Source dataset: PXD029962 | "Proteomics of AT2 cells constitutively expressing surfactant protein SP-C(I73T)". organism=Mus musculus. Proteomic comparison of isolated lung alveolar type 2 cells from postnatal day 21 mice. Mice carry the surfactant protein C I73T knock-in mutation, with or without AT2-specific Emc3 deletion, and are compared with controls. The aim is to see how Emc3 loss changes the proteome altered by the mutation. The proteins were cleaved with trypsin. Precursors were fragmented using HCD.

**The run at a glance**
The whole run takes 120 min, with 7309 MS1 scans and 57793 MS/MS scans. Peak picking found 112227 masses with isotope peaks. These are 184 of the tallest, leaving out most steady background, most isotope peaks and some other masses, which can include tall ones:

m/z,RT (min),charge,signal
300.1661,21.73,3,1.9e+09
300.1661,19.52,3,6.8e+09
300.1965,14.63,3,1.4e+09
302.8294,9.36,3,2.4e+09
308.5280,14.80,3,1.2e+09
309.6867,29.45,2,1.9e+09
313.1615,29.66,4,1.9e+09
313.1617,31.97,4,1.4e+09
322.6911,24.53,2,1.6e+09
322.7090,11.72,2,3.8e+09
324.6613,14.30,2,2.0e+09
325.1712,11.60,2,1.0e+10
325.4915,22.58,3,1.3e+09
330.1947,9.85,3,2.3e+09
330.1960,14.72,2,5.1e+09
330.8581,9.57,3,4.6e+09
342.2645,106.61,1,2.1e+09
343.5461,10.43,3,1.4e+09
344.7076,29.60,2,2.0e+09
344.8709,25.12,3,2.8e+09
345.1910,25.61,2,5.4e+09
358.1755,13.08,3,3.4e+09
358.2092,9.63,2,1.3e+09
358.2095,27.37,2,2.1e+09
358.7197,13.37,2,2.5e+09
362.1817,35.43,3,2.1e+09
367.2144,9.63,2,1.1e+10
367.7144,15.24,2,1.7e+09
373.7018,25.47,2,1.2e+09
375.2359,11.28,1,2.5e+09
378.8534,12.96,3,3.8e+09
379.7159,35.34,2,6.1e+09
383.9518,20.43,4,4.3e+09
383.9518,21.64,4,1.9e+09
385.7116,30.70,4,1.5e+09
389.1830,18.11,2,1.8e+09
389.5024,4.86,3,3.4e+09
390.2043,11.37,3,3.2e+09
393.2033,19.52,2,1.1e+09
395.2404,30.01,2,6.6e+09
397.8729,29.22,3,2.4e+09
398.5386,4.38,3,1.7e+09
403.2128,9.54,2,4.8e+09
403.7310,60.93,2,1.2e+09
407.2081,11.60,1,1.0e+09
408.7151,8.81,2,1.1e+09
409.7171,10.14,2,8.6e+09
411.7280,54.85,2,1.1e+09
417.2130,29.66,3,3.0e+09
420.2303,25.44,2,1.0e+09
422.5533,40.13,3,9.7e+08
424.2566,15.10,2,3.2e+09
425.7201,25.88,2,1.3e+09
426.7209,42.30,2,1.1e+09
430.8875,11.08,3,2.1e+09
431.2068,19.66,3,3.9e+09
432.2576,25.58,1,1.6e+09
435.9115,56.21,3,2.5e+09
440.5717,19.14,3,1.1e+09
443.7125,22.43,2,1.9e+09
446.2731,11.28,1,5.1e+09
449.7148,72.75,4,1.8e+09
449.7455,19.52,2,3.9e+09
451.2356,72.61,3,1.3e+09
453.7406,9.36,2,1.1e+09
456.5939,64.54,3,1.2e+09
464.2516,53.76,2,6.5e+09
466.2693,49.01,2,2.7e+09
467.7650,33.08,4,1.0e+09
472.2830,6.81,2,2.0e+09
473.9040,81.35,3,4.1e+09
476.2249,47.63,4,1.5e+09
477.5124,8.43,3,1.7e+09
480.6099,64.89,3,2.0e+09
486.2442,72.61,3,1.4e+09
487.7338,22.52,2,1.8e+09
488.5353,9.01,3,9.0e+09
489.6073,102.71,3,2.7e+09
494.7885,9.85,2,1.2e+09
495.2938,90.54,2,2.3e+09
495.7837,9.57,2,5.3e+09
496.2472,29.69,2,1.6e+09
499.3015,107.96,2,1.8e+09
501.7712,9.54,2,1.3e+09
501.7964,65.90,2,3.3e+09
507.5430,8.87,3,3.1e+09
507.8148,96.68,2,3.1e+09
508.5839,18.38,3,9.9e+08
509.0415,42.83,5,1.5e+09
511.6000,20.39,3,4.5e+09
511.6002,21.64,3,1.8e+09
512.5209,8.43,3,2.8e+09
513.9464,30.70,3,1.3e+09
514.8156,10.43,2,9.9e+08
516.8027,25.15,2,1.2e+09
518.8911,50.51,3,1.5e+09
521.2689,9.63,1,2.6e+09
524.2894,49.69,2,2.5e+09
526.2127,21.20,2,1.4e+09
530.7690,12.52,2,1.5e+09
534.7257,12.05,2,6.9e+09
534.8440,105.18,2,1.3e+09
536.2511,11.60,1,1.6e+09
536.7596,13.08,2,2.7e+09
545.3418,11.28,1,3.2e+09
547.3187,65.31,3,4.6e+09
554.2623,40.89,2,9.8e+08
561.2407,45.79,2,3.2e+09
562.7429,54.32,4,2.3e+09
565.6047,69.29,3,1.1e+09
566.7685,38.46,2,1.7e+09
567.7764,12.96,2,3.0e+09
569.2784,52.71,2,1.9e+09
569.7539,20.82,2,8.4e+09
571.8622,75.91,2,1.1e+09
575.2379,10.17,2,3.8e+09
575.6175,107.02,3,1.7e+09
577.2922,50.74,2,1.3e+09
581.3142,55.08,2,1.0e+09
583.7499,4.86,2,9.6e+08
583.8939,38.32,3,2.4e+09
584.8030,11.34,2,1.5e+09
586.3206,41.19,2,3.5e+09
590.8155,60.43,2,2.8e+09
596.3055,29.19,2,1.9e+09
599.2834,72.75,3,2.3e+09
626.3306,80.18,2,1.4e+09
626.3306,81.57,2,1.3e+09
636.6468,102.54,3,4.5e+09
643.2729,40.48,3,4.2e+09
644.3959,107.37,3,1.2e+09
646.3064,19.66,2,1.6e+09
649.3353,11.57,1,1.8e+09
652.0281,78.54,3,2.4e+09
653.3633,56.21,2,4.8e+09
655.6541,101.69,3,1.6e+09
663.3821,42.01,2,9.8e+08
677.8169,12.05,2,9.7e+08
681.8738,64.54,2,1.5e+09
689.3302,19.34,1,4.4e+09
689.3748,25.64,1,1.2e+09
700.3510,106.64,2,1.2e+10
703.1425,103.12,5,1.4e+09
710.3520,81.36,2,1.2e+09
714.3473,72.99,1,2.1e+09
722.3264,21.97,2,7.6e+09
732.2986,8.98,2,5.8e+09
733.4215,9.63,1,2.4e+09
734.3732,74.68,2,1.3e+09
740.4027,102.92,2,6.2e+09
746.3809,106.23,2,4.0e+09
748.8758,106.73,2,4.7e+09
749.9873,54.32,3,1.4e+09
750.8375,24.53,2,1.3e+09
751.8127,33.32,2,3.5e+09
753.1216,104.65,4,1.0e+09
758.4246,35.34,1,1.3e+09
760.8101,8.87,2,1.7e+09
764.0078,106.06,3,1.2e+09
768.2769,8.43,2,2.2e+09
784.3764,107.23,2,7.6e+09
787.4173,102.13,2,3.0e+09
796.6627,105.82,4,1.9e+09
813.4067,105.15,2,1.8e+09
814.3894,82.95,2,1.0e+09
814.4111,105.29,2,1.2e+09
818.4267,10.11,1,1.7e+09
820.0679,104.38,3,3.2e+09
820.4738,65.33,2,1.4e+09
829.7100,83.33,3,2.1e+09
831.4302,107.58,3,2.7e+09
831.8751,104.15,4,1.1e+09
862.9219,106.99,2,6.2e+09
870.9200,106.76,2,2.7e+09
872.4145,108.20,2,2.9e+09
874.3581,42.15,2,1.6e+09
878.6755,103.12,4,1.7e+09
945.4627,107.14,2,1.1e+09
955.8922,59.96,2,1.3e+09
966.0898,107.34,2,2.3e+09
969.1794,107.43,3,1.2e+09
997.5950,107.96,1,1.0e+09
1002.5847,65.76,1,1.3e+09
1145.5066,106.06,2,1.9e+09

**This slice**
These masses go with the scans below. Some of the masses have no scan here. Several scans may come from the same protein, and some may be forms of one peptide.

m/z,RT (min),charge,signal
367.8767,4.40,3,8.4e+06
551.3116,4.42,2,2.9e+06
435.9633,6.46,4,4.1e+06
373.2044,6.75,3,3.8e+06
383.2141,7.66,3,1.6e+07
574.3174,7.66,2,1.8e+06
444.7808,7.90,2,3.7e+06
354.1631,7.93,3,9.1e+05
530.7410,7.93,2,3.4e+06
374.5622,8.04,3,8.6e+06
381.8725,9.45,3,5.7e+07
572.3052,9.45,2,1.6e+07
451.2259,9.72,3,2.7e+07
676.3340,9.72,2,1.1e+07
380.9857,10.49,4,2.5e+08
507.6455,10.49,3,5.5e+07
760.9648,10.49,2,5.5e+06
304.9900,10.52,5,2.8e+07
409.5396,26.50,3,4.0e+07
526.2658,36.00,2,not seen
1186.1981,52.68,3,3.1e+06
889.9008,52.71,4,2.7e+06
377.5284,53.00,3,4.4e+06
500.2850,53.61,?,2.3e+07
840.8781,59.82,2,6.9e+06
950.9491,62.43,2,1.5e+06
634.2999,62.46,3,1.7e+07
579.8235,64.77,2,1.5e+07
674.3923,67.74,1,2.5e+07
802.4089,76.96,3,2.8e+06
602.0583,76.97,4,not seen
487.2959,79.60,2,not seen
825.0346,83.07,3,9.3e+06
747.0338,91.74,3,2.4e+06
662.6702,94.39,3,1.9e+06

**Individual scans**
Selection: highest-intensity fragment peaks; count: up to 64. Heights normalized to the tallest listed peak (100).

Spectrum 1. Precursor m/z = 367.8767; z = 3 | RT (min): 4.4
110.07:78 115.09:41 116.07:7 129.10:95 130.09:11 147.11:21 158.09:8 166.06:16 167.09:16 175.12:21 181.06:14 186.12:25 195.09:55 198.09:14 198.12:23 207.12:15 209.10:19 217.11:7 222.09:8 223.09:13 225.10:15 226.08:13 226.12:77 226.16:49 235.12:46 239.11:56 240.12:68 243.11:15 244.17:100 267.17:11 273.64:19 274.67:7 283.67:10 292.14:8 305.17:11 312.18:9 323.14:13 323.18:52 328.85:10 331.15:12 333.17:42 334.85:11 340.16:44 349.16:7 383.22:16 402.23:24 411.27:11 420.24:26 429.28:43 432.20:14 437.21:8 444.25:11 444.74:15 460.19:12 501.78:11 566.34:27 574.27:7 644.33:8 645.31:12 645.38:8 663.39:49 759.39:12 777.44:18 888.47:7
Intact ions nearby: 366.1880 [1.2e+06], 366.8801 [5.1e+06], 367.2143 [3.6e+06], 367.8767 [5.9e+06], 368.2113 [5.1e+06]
Ion assignments: y1 = 147.11, y2 = 244.17, y4 = 429.28, y5 = 566.34, y5 2+ = 283.67, y6 = 663.39, y7 = 777.44, y9 2+ = 501.78, y9 3+ = 334.85, y1-H2O = 129.10, y1-NH3 = 130.09, y2-H2O = 226.16, y4-H2O = 411.27, y8-NH3 = 888.47, y8-NH3 2+ = 444.74, int. PHG = 292.14, int. HGK = 323.18, int. PQN = 340.16, int. NPH = 349.16, int. PHGK = 420.24, int. PQNP = 437.21, int. PQNPH = 574.27, immonium H = 110.07
Match: VPQNPHGKPK
Probability: 99%
Protein: Nucleolin (Ncl, P09405)

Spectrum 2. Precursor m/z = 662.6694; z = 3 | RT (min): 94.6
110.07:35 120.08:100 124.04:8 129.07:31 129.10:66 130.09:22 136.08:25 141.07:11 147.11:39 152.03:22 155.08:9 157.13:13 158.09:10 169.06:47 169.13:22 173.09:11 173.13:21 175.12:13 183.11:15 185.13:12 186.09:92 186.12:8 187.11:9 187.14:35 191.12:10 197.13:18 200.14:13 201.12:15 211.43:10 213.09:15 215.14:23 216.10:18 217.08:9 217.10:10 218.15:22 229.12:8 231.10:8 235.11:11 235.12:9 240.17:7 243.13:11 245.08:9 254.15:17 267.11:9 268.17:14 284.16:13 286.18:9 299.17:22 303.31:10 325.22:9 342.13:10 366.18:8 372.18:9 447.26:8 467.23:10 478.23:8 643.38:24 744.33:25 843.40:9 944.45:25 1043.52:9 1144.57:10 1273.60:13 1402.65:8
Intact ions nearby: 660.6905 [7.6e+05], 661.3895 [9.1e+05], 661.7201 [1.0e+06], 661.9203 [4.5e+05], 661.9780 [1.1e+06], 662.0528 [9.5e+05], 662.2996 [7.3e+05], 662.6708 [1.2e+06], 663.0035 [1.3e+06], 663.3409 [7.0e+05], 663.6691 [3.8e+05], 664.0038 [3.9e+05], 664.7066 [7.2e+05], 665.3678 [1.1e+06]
Ion assignments: y1 = 147.11, y2 = 218.15, y4 = 478.23, y6 = 744.33, y7 = 843.40, y8 = 944.45, y9 = 1043.52, y10 = 1144.57, y11 = 1273.60, y12 = 1402.65, b2 = 186.09, b3 = 299.17, y1-H2O = 129.10, y1-NH3 = 130.09, y2-H2O = 200.14, y2-NH3 = 201.12, b2-NH3 = 169.06, a2 = 158.09, int. LAT-H2O = 268.17, int. LAT = 286.18, int. VHE = 366.18, int. LEE = 372.18, int. TVHE = 467.23, immonium H = 110.07
Match: GQLATLEETVTVHEMEAK
Probability: 99%
Protein: Coiled-coil domain containing 170 (Ccdc170, D3YXL0)

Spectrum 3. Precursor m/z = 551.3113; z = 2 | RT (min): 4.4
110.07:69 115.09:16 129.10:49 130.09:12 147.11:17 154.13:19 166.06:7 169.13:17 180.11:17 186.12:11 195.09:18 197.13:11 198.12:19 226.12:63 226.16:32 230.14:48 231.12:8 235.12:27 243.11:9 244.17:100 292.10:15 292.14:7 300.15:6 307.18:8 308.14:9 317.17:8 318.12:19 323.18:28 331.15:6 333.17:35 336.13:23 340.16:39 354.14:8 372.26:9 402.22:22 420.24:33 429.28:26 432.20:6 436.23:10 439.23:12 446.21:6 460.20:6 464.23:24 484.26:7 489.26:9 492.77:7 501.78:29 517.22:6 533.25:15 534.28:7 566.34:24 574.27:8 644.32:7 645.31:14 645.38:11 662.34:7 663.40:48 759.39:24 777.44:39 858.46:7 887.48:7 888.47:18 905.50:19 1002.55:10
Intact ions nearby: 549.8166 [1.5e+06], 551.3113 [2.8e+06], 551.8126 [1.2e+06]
The same neutral mass as scan 1, in a different charge state and at about the same time. Shared peaks include that scan's y1, y2, y4, y5, y6, y7 and y9 2+.
Ion assignments: y1 = 147.11, y2 = 244.17, y3 = 372.26, y4 = 429.28, y5 = 566.34, y6 = 663.40, y7 = 777.44, y8 = 905.50, y9 = 1002.55, y9 2+ = 501.78, b2 = 197.13, b4 = 439.23, b8 = 858.46, y1-H2O = 129.10, y1-NH3 = 130.09, y2-H2O = 226.16, y8-NH3 = 888.47, b3-H2O = 307.18, a2 = 169.13, int. PHG = 292.14, int. HGK = 323.18, int. PQN = 340.16, int. PHGK = 420.24, int. PQNPH = 574.27, immonium H = 110.07
Match: VPQNPHGKPK
Probability: 99%
Protein: Nucleolin (Ncl, P09405)

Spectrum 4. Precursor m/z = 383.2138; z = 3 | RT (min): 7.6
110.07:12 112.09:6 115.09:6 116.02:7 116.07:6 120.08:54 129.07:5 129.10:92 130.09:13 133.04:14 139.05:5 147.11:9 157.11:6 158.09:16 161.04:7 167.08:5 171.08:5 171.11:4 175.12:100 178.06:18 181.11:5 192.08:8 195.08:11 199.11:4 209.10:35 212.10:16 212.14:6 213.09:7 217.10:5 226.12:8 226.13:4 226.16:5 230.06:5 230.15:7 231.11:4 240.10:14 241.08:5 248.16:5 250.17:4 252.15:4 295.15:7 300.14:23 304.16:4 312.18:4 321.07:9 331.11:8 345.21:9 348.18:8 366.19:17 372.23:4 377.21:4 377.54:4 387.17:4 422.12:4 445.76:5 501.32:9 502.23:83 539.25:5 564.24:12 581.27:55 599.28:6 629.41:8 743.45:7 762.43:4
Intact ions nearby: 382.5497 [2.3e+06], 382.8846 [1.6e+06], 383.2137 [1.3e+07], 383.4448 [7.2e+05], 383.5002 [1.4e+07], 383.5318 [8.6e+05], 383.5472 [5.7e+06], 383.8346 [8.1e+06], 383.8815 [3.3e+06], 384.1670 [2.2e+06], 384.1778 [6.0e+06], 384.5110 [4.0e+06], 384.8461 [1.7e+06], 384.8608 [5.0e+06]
Ion assignments: y1 = 147.11, y2 = 248.16, y3 = 345.21, y4 = 501.32, y5 = 629.41, y6 = 743.45, y6 2+ = 372.23, y7 2+ = 445.76, y1-H2O = 129.10, y1-NH3 = 130.09, y2-H2O = 230.15, y2-NH3 2+ = 116.07, b2-H2O = 240.10, b2-NH3 = 241.08, b3-H2O = 387.17, precursor-H2O 3+ = 377.21, precursor-NH3 3+ = 377.54, immonium R-NH3 = 112.09, immonium F = 120.08
Match: QEFNKRPTK
Probability: 99%
Protein: Putative adenosylhomocysteinase 3 (Ahcyl2, Q68FL4)

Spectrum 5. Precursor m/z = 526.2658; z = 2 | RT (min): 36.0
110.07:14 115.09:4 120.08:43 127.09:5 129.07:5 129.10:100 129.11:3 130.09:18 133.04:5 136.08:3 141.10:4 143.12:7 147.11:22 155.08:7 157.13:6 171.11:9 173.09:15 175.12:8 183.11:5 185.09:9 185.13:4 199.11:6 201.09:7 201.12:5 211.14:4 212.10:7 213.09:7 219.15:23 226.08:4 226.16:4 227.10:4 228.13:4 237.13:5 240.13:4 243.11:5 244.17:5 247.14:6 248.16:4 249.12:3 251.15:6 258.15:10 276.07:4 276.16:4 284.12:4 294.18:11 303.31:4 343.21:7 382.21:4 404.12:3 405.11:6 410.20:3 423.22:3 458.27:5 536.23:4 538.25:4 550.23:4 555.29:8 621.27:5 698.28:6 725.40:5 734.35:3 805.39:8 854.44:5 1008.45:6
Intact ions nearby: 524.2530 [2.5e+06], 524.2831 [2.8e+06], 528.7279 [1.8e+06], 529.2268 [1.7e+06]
Ion assignments: y1 = 147.11, y2 = 276.16, y4 = 550.23, y5 = 621.27, y6 = 734.35, y7 = 805.39, b2 = 247.14, y1-H2O = 129.10, y1-NH3 = 130.09, y2-H2O = 258.15, a2 = 219.15, int. C[+57.0215]NE = 404.12, immonium F = 120.08, immonium C(cam) = 133.04
Match: FVALAC[+57.0215]NEK
Probability: 99%
Protein: DNA fragmentation factor subunit alpha (Dffa, O54786)

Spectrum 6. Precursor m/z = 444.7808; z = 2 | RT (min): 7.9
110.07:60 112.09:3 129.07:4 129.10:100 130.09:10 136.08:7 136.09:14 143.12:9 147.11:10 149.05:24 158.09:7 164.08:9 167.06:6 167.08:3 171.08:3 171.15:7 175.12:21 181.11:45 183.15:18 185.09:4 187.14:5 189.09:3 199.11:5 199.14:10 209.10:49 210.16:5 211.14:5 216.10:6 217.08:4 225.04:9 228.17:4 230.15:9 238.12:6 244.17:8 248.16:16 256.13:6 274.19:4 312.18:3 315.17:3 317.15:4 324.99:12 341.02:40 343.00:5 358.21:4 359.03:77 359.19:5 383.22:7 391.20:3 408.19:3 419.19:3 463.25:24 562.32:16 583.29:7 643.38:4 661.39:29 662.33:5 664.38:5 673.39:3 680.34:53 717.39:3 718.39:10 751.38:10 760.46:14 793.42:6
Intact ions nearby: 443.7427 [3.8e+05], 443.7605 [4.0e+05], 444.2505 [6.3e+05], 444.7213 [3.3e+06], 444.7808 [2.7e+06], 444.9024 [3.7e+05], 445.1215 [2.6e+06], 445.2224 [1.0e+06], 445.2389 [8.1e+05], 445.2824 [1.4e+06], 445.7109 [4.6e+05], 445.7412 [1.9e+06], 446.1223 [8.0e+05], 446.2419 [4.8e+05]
Ion assignments: y1 = 147.11, y2 = 248.16, y4 = 463.25, y5 = 562.32, y6 = 661.39, y7 = 760.46, b2 = 228.17, y1-H2O = 129.10, y1-NH3 = 130.09, y2-H2O = 230.15, y3-H2O = 358.21, y3-NH3 = 359.19, y6-H2O = 643.38, b2-H2O = 210.16, b2-NH3 = 211.14
Match: KVVVSQTK
Probability: 99%
Protein: Nucleolin (Ncl, P09405)

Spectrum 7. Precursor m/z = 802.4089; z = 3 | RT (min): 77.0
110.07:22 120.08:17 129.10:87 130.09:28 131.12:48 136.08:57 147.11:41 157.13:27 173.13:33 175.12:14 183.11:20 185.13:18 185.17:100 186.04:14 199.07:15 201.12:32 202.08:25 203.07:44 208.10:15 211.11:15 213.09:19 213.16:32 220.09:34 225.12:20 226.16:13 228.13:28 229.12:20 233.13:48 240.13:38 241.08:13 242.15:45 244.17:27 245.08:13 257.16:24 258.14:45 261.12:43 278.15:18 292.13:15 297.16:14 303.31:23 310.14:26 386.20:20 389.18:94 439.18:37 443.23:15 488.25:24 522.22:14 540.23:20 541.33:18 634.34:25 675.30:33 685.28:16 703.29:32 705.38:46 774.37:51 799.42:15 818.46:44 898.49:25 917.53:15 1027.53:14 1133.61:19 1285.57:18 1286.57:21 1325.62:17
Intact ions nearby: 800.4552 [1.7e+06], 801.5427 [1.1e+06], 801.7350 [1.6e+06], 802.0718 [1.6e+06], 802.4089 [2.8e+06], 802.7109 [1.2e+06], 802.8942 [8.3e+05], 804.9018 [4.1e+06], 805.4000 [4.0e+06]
Ion assignments: y1 = 147.11, y5 = 634.34, y6 = 705.38, y7 = 818.46, y8 = 917.53, y10 = 1133.61, b2 = 185.13, b5 = 541.33, b7 = 799.42, b8 = 898.49, b9 = 1027.53, y1-H2O = 129.10, y1-NH3 = 130.09, y2-H2O = 258.14, a2 = 157.13
Match: ALEKVEEVEEDSEVLATEKEK with an M+1 precursor
Probability: 99%
Protein: A-kinase anchor protein 12 (Akap12, Q9WTQ5)

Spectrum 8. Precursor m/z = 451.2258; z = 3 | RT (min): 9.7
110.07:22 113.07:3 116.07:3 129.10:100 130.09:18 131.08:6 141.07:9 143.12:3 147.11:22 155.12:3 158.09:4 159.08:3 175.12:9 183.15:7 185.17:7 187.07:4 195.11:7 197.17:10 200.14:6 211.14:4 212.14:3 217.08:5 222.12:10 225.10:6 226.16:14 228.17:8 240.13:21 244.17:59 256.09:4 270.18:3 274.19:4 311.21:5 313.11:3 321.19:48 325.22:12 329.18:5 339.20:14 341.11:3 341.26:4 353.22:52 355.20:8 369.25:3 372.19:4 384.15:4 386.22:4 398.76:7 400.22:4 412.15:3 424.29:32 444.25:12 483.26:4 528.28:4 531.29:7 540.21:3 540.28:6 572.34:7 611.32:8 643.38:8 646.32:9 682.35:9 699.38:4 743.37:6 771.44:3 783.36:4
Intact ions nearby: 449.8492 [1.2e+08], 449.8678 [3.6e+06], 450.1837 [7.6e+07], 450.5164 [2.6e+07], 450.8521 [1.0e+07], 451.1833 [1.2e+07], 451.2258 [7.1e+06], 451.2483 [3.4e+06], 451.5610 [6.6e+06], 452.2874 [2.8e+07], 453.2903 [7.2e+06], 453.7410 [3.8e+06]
Ion assignments: y1 = 147.11, y2 = 244.17, y4 = 444.25, y5 = 572.34, y6 = 643.38, y8 = 771.44, y8 2+ = 386.22, b2 = 228.17, y1-H2O = 129.10, y1-NH3 = 130.09, y2-H2O = 226.16, y3-H2O = 355.20, b2-NH3 = 211.14, b5-H3PO4 = 483.26, b6-H3PO4 = 540.28, b7-H3PO4 = 611.32, b8-H3PO4 = 682.35, int. KAE = 329.18, int. AKAE = 400.22
Match: KVS[+79.9663]ADGAAKAEPK
Probability: 95%
Protein: Non-histone chromosomal protein HMG-14 (Hmgn1, P18608)

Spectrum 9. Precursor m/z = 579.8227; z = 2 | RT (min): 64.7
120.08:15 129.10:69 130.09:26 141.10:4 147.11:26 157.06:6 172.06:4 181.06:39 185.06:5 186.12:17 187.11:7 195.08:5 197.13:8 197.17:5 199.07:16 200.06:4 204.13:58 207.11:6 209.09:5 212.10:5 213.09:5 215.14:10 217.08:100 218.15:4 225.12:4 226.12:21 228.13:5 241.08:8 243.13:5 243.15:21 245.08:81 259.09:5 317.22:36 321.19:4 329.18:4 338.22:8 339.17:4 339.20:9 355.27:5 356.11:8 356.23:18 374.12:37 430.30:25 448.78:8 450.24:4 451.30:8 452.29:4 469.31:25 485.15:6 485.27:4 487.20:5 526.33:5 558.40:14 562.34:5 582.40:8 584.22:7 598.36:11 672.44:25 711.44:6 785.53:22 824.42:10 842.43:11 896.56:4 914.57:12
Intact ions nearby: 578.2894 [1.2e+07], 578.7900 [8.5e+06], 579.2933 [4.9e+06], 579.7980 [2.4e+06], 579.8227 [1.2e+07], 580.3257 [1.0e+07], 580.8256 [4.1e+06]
Ion assignments: y1 = 147.11, y2 = 204.13, y3 = 317.22, y4 = 430.30, y5 = 558.40, y6 = 672.44, y7 = 785.53, y8 = 914.57, b2 = 245.08, b3 = 374.12, b4 = 487.20, b7 = 842.43, y1-H2O = 129.10, y1-NH3 = 130.09, y2-H2O = 186.12, y2-NH3 = 187.11, y8-H2O = 896.56, y8-H2O 2+ = 448.78, b3-H2O = 356.11, b5-NH3 = 584.22, b7-H2O = 824.42, a2 = 217.08, int. EL-CO = 215.14, int. EL-H2O = 225.12, int. LN = 228.13, int. EE-H2O = 241.08, int. EL = 243.13, int. NK = 243.15, int. EE = 259.09, int. KLL = 355.27, int. LNK = 356.23, int. LNKL = 469.31, int. ELNK = 485.27
Match: DEELNKLLGK
Probability: 99%
Protein: Histone H2A type 2-A (Hist2h2aa1, Q6GSS7) (or a close relative)

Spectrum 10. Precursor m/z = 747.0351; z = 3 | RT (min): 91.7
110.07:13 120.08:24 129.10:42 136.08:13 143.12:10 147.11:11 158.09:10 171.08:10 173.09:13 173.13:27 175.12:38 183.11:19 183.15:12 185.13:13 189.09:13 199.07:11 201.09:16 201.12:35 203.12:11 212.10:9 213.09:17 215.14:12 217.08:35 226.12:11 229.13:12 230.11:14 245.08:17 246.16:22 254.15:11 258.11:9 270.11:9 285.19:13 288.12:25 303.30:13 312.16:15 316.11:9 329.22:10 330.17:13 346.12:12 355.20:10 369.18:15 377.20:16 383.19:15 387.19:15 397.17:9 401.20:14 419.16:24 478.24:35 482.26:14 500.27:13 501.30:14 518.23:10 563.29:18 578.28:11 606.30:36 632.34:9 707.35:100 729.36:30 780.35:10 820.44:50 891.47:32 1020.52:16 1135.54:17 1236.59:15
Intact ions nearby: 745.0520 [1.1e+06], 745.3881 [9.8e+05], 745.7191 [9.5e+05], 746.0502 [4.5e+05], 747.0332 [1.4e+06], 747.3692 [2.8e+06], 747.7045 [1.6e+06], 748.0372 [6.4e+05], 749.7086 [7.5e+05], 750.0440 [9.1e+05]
Ion assignments: y1 = 175.12, y2 = 246.16, y3 = 377.20, y4 = 478.24, y5 = 606.30, y6 = 707.35, y7 = 820.44, y8 = 891.47, y9 = 1020.52, y10 = 1135.54, y11 = 1236.59, b2 = 201.12, b3 = 330.17, b4 = 401.20, b5 = 500.27, y1-NH3 = 158.09, y2-NH3 = 229.13, b2-H2O = 183.11, b3-H2O = 312.16, b4-H2O = 383.19, b5-H2O = 482.26, a2 = 173.13, int. TS-H2O = 171.08, int. EA-CO = 173.09, int. AI = 185.13, int. TS = 189.09, int. SE-H2O = 199.07, int. EA = 201.09, int. TQ-H2O = 212.10, int. IT = 215.14, int. SE = 217.08, int. TQ = 230.11, int. DE = 245.08, int. SEA-H2O = 270.11, int. SEA = 288.12, int. DEA = 316.11, int. TDE = 346.12, int. SEAV = 387.19
Match: LSEAVTSESVTDEAITQTMAR
Probability: 99%
Protein: Threonine synthase-like 2 (Thnsl2, Q80W22)

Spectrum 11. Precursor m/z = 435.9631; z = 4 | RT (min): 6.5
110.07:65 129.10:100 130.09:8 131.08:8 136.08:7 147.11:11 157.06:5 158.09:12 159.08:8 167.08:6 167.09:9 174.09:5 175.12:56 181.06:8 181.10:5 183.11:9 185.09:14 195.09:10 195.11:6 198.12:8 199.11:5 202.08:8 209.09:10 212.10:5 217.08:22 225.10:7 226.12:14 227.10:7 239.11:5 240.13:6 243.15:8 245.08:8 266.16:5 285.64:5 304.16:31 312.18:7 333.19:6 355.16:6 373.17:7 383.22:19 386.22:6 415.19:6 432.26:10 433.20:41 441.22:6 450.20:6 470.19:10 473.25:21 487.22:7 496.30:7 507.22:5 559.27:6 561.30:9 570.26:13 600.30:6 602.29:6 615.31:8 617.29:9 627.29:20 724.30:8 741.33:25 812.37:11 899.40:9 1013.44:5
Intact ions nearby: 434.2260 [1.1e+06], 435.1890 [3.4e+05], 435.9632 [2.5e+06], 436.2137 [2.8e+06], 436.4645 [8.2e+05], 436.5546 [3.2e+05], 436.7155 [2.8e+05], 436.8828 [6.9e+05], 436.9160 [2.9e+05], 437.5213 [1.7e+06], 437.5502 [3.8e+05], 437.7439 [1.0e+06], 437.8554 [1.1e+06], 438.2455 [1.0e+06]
Ion assignments: y1 = 175.12, y2 = 304.16, y3 = 433.20, y4 = 570.26, y4 2+ = 285.64, y5 = 627.29, y6 = 741.33, y7 = 812.37, y8 = 899.40, y8 2+ = 450.20, y9 = 1013.44, y9 2+ = 507.22, b3 = 373.17, b4 = 487.22, b5 = 615.31, y1-NH3 = 158.09, y3-H2O = 415.19, y6-NH3 = 724.30, b2-H2O = 226.12, b2-NH3 = 227.10, b3-H2O = 355.16, b4-NH3 = 470.19, int. SA-CO = 131.08, int. SA = 159.08, int. GH-CO = 167.09, int. NS-CO = 174.09, int. GH = 195.09, int. NS = 202.08, int. DE-CO = 217.08, int. NK = 243.15, int. DE = 245.08, immonium H = 110.07
Match: KDENKLNSANGHEER
Probability: 99%
Protein: RNA-binding protein 39 (Rbm39, Q8VH51)

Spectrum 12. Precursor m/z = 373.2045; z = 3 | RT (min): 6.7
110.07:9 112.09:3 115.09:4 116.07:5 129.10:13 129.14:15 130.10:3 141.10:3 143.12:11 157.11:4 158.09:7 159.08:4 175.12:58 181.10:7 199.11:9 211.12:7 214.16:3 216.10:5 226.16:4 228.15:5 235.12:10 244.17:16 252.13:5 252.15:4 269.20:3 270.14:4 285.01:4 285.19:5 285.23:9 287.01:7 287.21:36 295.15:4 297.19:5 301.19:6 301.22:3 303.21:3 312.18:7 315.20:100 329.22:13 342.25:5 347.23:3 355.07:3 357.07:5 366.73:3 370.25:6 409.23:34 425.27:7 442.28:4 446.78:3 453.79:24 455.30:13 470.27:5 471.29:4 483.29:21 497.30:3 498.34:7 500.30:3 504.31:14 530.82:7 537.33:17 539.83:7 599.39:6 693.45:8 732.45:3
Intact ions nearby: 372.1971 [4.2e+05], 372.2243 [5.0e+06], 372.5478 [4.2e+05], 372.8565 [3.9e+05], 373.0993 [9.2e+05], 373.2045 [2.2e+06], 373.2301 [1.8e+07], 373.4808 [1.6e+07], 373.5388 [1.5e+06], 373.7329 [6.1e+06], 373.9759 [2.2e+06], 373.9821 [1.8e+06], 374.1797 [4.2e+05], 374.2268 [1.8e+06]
Ion assignments: y2 = 303.21, b2 = 228.15, b4 = 470.27, y1-H2O = 129.10, b2-NH3 = 211.12, a4 = 442.28, immonium R-NH3 = 112.09
Match: ARLEETDRK
Probability: 90%
Protein: Glutamine--tRNA ligase (Qars1, Q8BML9)

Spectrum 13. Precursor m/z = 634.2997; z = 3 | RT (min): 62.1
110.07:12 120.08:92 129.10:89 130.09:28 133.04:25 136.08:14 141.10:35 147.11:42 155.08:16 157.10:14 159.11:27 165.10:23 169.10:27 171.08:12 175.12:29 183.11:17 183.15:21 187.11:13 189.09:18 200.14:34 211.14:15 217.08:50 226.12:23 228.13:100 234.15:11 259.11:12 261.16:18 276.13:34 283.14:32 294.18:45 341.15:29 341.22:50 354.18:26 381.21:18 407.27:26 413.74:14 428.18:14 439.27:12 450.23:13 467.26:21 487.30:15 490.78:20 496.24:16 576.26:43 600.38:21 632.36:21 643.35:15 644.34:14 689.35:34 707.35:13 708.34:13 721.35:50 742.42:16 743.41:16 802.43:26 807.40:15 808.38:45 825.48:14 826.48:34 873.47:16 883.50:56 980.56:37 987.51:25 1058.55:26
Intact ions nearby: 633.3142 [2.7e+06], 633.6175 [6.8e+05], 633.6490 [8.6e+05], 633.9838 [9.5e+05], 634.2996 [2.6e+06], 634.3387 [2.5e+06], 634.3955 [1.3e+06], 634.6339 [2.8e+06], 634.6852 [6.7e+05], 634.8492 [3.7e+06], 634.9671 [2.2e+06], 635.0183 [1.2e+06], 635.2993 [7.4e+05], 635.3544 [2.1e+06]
Ion assignments: y1 = 147.11, y2 = 234.15, y3 = 381.21, y4 = 496.24, y6 = 721.35, y7 = 808.38, b2 = 200.14, y1-H2O = 129.10, y1-NH3 = 130.09, b2-NH3 = 183.11, int. FGA = 276.13, int. PQD = 341.15, int. SPQD = 428.18, immonium F = 120.08, immonium C(cam) = 133.04
Match: AKEFGASEC[+57.0215]ISPQDFSK
Probability: 90%
Protein: Alcohol dehydrogenase class-3 (Adh5, P28474)
Probably co-isolated: LPANALLGEENK [z=2] - b2 = 211.14, y2 = 261.16, b5 = 467.26, y5 = 576.26, y6 = 689.35, y7 = 802.43, y8 = 873.47, y9 = 987.51, y10 = 1058.55

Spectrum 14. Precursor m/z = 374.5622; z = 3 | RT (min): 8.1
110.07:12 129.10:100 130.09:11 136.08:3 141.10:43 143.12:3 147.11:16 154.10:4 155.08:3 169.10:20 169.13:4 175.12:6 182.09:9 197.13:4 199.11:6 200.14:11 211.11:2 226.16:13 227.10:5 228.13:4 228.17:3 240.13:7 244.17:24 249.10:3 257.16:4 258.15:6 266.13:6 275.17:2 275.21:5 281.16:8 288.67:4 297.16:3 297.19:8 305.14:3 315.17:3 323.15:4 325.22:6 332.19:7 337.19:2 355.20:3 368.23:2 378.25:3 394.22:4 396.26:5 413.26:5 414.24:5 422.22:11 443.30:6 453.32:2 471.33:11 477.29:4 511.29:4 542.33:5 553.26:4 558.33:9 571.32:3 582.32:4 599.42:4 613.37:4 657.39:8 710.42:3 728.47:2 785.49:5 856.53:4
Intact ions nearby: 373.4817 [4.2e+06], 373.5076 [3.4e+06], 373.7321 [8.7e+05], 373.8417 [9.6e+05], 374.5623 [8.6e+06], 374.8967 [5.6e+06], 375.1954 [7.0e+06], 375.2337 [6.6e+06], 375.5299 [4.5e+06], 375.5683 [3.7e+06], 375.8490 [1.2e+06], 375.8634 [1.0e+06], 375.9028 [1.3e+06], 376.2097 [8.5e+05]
Ion assignments: y1 = 147.11, y2 = 244.17, y4 = 443.30, y5 = 558.33, y6 = 657.39, y7 = 785.49, y8 = 856.53, y9 2+ = 477.29, b2 = 169.10, b4 = 337.19, y1-H2O = 129.10, y1-NH3 = 130.09, y2-H2O = 226.16, a2 = 141.10, int. APA = 240.13, int. PAK = 297.19, int. DAK = 315.17, int. APAK = 368.23, int. PAKV = 396.26, int. AKVD = 414.24, int. PAKVD = 511.29, int. PAKVDA = 582.32
Match: PAPAKVDAKPK
Probability: 99%
Protein: Non-histone chromosomal protein HMG-14 (Hmgn1, P18608)

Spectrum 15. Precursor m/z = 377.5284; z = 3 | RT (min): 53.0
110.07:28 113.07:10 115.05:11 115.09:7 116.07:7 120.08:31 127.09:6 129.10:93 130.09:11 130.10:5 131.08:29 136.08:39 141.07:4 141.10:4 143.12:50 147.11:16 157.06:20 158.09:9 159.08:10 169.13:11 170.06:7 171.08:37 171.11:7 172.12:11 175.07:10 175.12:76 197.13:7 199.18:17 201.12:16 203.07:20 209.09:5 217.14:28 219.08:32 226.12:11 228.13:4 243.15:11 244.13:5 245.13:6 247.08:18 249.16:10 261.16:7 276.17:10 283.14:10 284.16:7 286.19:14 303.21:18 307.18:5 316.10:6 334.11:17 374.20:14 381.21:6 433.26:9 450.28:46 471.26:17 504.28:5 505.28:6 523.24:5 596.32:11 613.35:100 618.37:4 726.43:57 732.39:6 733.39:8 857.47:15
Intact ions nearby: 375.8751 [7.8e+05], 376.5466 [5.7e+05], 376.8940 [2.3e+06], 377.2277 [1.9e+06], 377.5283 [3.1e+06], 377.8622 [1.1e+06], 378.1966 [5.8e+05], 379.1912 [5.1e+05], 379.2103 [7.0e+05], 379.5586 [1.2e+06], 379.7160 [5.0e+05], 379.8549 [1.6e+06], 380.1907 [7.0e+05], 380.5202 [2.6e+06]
Ion assignments: y1 = 175.12, y2 = 303.21, y3 = 450.28, y4 = 613.35, y4 2+ = 307.18, y5 = 726.43, y6 = 857.47, b2 = 159.08, y1-NH3 = 158.09, y2-NH3 = 286.19, y3-NH3 = 433.26, y4-NH3 = 596.32, b2-H2O = 141.07, a2 = 131.08, int. SD-CO = 175.07, int. SD = 203.07, int. ML-CO = 217.14, int. DM-CO = 219.08, int. ML = 245.13, int. DM = 247.08, int. FK = 276.17, int. SDM-H2O = 316.10, int. SDM = 334.11, immonium F = 120.08, immonium Y = 136.08
Match: ASDMLYFKR
Probability: 99%
Protein: Huntingtin-interacting protein 1-related protein (Hip1r, Q9JKY5)

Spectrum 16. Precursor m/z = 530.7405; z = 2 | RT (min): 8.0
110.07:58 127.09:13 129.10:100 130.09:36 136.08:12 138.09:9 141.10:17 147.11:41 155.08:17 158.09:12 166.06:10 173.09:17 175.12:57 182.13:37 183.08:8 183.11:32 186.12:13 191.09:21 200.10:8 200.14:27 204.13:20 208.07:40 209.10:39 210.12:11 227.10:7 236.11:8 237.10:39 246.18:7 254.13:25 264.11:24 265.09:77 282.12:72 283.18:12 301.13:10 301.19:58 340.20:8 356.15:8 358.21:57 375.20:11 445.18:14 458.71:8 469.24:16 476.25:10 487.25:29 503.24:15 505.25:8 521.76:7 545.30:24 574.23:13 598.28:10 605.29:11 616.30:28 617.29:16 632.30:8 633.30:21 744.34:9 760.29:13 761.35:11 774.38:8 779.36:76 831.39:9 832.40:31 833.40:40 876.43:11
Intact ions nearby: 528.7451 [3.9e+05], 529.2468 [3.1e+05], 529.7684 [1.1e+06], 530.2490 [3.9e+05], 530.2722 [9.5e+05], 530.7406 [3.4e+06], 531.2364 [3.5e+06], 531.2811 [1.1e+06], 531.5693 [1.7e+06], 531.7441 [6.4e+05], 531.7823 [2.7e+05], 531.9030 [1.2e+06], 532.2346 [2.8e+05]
Ion assignments: y1 = 147.11, y2 = 204.13, y3 = 301.19, y4 = 358.21, y5 = 487.25, y6 = 616.30, y7 = 779.36, y8 2+ = 458.71, b2 = 282.12, b3 = 445.18, b4 = 574.23, b6 = 760.29, y1-H2O = 129.10, y1-NH3 = 130.09, y2-H2O = 186.12, y3-H2O = 283.18, y4-H2O = 340.20, y5-H2O = 469.24, y6-H2O = 598.28, y7-H2O = 761.35, b2-H2O = 264.11, a2 = 254.13, int. GP-CO = 127.09, int. GP = 155.08, int. HY = 301.13, immonium H = 110.07, immonium Y = 136.08
Match: [+57.0215]-SHYEEGPGK
Probability: 85%
Protein: Cytochrome c oxidase subunit 7C, mitochondrial (Cox7c, P17665)

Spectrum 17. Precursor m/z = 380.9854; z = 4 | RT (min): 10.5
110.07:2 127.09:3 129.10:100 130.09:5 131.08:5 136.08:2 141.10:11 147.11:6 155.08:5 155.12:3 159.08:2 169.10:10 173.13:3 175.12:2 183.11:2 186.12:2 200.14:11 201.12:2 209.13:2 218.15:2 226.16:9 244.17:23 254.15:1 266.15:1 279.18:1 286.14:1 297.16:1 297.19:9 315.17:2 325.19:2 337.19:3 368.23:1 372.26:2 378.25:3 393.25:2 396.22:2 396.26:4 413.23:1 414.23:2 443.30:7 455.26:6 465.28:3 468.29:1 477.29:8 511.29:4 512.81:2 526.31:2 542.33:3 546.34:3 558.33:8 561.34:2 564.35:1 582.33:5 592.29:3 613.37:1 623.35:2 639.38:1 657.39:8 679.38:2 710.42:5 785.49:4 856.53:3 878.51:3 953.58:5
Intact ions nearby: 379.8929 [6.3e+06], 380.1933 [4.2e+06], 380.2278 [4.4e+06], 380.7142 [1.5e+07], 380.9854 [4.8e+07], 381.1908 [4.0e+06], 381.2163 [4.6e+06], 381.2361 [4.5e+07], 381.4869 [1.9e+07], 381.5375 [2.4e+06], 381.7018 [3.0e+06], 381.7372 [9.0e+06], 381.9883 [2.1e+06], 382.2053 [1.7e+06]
Against scan 14, the neutral mass is about 399.25 Da heavier. Recurring here: scan 14's y1, y2, y4, y5, y6, y7, y8 and y9 2+.
Ion assignments: y1 = 147.11, y2 = 244.17, y3 = 372.26, y4 = 443.30, y5 = 558.33, y6 = 657.39, y7 = 785.49, y7 2+ = 393.25, y8 = 856.53, y9 = 953.58, y9 2+ = 477.29, y10 2+ = 512.81, y11 2+ = 561.34, b2 = 201.12, b13 2+ = 639.38, y1-H2O = 129.10, y1-NH3 = 130.09, y2-H2O = 226.16, y9-H2O 2+ = 468.29, b2-H2O = 183.11, b3-H2O = 254.15, a2 = 173.13, int. PAP = 266.15, int. VDA = 286.14, int. AKP = 297.19, int. DAK = 315.17, int. PAPA = 337.19, int. AKPA = 368.23, int. PAKV = 396.26, int. AKVD = 414.23, int. PAPAK = 465.28, int. PAKVD = 511.29, int. PAPAKV = 564.35, int. PAKVDA = 582.33
Match: LSAKPAPAKVDAKPK
Probability: 99%
Protein: Non-histone chromosomal protein HMG-14 (Hmgn1, P18608)

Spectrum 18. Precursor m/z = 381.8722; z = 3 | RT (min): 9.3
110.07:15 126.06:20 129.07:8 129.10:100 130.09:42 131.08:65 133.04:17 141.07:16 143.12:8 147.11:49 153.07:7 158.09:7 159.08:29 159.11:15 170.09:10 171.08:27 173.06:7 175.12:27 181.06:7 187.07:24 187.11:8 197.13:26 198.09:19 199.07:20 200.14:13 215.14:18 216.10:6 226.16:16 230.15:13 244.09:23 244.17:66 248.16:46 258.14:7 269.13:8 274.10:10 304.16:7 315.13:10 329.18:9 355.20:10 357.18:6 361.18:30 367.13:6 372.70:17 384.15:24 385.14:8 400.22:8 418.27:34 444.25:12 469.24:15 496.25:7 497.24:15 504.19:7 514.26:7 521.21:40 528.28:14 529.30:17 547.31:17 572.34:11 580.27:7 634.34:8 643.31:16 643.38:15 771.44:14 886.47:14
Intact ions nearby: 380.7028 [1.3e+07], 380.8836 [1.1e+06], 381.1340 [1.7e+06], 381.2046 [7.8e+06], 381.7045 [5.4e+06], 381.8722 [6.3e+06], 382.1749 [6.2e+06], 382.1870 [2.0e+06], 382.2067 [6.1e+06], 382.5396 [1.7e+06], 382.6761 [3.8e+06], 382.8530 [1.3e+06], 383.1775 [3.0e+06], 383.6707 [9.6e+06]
Against scan 8, this peptide measures about 208.06 Da lighter. Recurring here: scan 8's y1, y2, y4, y5, y6 and y8.
Ion assignments: y1 = 147.11, y2 = 244.17, y4 = 444.25, y5 = 572.34, y6 = 643.38, y8 = 771.44, y9 = 886.47, b2 = 187.11, b3 = 258.14, y1-H2O = 129.10, y1-NH3 = 130.09, y2-H2O = 226.16, y3-H2O = 355.20, a2 = 159.11, a3 = 230.15, int. ADG = 244.09, int. SAD = 274.10, int. ADGA = 315.13, int. KAE = 329.18, int. AKAE = 400.22
Match: VSADGAAKAEPK
Probability: 99%
Protein: Non-histone chromosomal protein HMG-14 (Hmgn1, P18608)

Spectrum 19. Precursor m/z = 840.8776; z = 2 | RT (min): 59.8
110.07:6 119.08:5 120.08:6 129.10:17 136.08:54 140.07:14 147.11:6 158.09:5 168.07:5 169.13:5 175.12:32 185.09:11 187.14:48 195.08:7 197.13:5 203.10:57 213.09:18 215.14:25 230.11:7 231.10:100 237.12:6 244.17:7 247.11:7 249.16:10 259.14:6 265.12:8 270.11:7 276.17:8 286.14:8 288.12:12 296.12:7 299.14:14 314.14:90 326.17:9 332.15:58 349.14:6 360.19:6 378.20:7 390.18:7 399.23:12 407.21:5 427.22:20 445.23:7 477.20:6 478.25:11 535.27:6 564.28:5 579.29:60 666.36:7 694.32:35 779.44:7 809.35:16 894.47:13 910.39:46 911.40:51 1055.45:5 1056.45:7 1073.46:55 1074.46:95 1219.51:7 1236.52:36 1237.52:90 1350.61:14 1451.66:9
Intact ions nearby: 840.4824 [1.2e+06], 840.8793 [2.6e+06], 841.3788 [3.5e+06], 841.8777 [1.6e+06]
Ion assignments: y1 = 175.12, y2 = 276.17, y3 = 407.21, y4 = 478.25, y5 = 579.29, y6 = 694.32, y7 = 809.35, y8 = 910.39, y9 = 1073.46, y10 = 1236.52, b2 = 231.10, b3 = 332.15, b4 = 445.23, y1-NH3 = 158.09, y2-NH3 = 259.14, y3-NH3 = 390.18, y9-H2O = 1055.45, b2-H2O = 213.09, b3-H2O = 314.14, b4-H2O = 427.22, a2 = 203.10, int. TL-CO = 187.14, int. TL-H2O = 197.13, int. TL = 215.14, int. YT-CO = 237.12, int. YT-H2O = 247.11, int. YT = 265.12, int. DTA-H2O = 270.11, int. DTA = 288.12, int. TLY-H2O = 360.19, int. TLY = 378.20, immonium Y = 136.08, y8 isotope = 911.40, y9-H2O isotope = 1056.45
Match: TETLYYTDDTAMTR
Probability: 99%
Protein: ADP-ribosylhydrolase ARH3 (Adprs, Q8CG72)

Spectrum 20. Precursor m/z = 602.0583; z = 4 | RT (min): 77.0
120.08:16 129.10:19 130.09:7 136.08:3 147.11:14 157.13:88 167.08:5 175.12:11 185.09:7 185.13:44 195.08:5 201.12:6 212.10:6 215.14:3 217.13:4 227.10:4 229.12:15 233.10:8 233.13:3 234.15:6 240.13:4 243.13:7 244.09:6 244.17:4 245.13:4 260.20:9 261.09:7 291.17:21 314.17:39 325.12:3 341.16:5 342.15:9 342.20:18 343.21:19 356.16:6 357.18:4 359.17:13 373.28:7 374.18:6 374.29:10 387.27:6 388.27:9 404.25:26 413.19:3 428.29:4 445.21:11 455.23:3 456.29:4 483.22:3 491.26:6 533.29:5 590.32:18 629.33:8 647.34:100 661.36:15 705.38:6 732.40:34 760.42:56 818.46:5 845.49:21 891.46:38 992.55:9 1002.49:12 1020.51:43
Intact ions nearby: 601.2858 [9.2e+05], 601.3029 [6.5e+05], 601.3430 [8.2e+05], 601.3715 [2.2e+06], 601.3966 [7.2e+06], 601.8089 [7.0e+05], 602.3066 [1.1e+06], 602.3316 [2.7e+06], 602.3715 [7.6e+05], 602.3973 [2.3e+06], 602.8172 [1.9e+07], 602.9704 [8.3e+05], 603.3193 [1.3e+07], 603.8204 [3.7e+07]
Ion assignments: y1 = 147.11, y3 = 404.25, y4 = 533.29, y6 = 705.38, y7 = 818.46, b2 = 185.13, b3 = 314.17, y1-H2O = 129.10, y1-NH3 = 130.09, a2 = 157.13, int. EVL = 342.20
Match: ALEKVEEVEEDSEVLATEKEK with an M+1 precursor
Probability: 85%
Protein: A-kinase anchor protein 12 (Akap12, Q9WTQ5)

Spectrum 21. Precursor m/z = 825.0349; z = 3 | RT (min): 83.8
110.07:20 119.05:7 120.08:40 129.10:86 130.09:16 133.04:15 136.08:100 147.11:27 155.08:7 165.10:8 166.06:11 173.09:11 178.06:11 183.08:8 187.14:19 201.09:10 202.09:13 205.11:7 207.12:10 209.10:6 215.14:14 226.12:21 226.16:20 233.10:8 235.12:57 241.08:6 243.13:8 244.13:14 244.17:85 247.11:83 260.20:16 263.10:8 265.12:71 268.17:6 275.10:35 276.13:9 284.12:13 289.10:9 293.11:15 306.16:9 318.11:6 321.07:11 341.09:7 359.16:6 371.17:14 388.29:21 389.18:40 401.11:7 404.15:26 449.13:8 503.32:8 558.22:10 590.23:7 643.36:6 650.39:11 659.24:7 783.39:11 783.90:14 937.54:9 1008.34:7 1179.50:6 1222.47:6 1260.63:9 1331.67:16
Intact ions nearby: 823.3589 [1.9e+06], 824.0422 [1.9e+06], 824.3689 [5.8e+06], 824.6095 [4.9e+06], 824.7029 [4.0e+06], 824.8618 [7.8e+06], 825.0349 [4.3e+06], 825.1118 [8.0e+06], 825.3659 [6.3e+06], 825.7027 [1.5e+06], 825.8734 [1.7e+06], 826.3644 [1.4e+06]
Ion assignments: none made
Match: not identified

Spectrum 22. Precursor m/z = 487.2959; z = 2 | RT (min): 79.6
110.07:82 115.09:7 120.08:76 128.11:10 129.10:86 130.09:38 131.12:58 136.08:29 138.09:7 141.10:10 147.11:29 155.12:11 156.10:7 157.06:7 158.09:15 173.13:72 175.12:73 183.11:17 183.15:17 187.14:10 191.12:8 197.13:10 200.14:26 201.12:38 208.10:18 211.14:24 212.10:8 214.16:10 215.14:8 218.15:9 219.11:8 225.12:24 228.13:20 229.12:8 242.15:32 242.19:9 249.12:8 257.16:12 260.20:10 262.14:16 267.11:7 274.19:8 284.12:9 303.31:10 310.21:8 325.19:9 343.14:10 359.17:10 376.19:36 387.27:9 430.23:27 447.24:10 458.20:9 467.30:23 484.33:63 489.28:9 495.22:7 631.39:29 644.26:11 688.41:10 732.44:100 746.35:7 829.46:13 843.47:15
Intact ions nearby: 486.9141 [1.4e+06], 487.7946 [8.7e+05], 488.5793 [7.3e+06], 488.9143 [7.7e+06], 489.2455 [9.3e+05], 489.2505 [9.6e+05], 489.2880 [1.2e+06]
Ion assignments: y1 = 175.12, y2 = 274.19, y3 = 387.27, y4 = 484.33, y5 = 631.39, y6 = 732.44, b2 = 242.15, y1-NH3 = 158.09, y2-NH3 = 257.16, y4-NH3 = 467.30, y7-NH3 = 843.47, b2-NH3 = 225.12, b3-H2O = 325.19, a2 = 214.16, int. PLV = 310.21, immonium F = 120.08
Match: LQTFPLVR
Probability: 99%
Protein: Dynein axonemal light chain 4 (Dnal4, Q9DCM4)

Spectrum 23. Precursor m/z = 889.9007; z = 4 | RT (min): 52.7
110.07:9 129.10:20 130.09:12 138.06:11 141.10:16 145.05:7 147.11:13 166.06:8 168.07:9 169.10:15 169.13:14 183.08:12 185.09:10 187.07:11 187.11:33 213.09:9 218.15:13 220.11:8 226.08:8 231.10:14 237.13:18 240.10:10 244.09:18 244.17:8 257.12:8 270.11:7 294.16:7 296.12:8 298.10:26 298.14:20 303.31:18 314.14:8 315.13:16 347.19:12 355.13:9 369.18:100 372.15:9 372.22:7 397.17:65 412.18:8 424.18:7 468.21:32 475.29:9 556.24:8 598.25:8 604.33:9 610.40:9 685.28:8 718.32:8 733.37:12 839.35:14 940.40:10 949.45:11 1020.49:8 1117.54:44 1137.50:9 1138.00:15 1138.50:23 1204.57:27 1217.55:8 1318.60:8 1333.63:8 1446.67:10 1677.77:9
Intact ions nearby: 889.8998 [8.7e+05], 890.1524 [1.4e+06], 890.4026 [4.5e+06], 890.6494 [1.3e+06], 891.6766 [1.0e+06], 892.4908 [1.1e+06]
Ion assignments: y1 = 147.11, y2 = 218.15, y3 = 347.19, y4 = 475.29, y5 = 604.33, y6 = 733.37, y8 = 949.45, y9 = 1020.49, y10 = 1117.54, y11 = 1204.57, y13 = 1446.67, y21 2+ = 1137.50, b2 = 183.08, b3 = 298.10, b4 = 397.17, b5 = 468.21, b8 = 839.35, b9 = 940.40, y1-H2O = 129.10, y1-NH3 = 130.09, y5-NH3 2+ = 294.16, a3 = 270.11, a4 = 369.18, int. PAE = 298.14, int. ADQ = 315.13, int. DQQ = 372.15, int. PAEN = 412.18, int. PAENGE = 598.25, y21 2+ isotope = 1138.00, y21 2+ 2nd isotope = 1138.50
Match: [-17.0265]-QADVADQQTTELPAENGETENQSPASEEEKEAK
Probability: 99%
Protein: Non-histone chromosomal protein HMG-14 (Hmgn1, P18608)

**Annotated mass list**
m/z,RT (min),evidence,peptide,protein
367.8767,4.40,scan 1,VPQNPHGKPK,Ncl
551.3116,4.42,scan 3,VPQNPHGKPK,Ncl
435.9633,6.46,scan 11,KDENKLNSANGHEER,Rbm39
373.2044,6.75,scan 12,ARLEETDRK,Qars1
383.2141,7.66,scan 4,QEFNKRPTK,Ahcyl2
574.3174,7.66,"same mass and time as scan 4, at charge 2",QEFNKRPTK,Ahcyl2
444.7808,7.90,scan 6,KVVVSQTK,Ncl
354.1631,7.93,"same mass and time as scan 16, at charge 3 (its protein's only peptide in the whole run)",[+57.0215]-SHYEEGPGK,Cox7c (rests on one peptide)
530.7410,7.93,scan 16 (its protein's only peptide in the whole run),[+57.0215]-SHYEEGPGK,Cox7c (rests on one peptide)
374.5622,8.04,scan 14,PAPAKVDAKPK,Hmgn1
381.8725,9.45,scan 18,VSADGAAKAEPK,Hmgn1
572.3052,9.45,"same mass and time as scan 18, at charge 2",VSADGAAKAEPK,Hmgn1
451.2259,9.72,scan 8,KVS[+79.9663]ADGAAKAEPK,Hmgn1
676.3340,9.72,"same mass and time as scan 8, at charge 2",KVS[+79.9663]ADGAAKAEPK,Hmgn1
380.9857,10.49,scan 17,LSAKPAPAKVDAKPK,Hmgn1
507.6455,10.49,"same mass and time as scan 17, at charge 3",LSAKPAPAKVDAKPK,Hmgn1
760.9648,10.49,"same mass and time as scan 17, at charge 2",LSAKPAPAKVDAKPK,Hmgn1
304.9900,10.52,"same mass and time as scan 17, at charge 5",LSAKPAPAKVDAKPK,Hmgn1
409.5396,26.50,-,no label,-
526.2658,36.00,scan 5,FVALAC[+57.0215]NEK,Dffa
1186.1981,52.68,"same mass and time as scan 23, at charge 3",[-17.0265]-QADVADQQTTELPAENGETENQSPASEEEKEAK,Hmgn1
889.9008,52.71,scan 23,[-17.0265]-QADVADQQTTELPAENGETENQSPASEEEKEAK,Hmgn1
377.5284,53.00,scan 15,ASDMLYFKR,Hip1r
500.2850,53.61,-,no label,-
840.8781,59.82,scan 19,TETLYYTDDTAMTR,Adprs
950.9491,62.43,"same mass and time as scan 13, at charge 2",AKEFGASEC[+57.0215]ISPQDFSK,Adh5
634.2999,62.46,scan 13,AKEFGASEC[+57.0215]ISPQDFSK,Adh5
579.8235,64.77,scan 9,DEELNKLLGK,Hist2h2aa1 (or a close relative)
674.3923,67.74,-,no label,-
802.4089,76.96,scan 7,ALEKVEEVEEDSEVLATEKEK with an M+1 precursor,Akap12
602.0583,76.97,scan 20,ALEKVEEVEEDSEVLATEKEK with an M+1 precursor,Akap12
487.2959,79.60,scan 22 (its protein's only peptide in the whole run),LQTFPLVR,Dnal4 (rests on one peptide)
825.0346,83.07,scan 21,no label,-
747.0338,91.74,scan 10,LSEAVTSESVTDEAITQTMAR,Thnsl2
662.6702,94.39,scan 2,GQLATLEETVTVHEMEAK,Ccdc170

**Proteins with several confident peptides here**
- Scans 1, 3 and 6: 2 peptides of Nucleolin (Ncl, P09405). These scans cover residues 63-70 and 515-524 of its 707 residues.
- Scans 8, 14, 17, 18 and 23: 5 peptides of Non-histone chromosomal protein HMG-14 (Hmgn1, P18608). These scans cover residues 5-17, 23-37 and 62-94 of its 96 residues.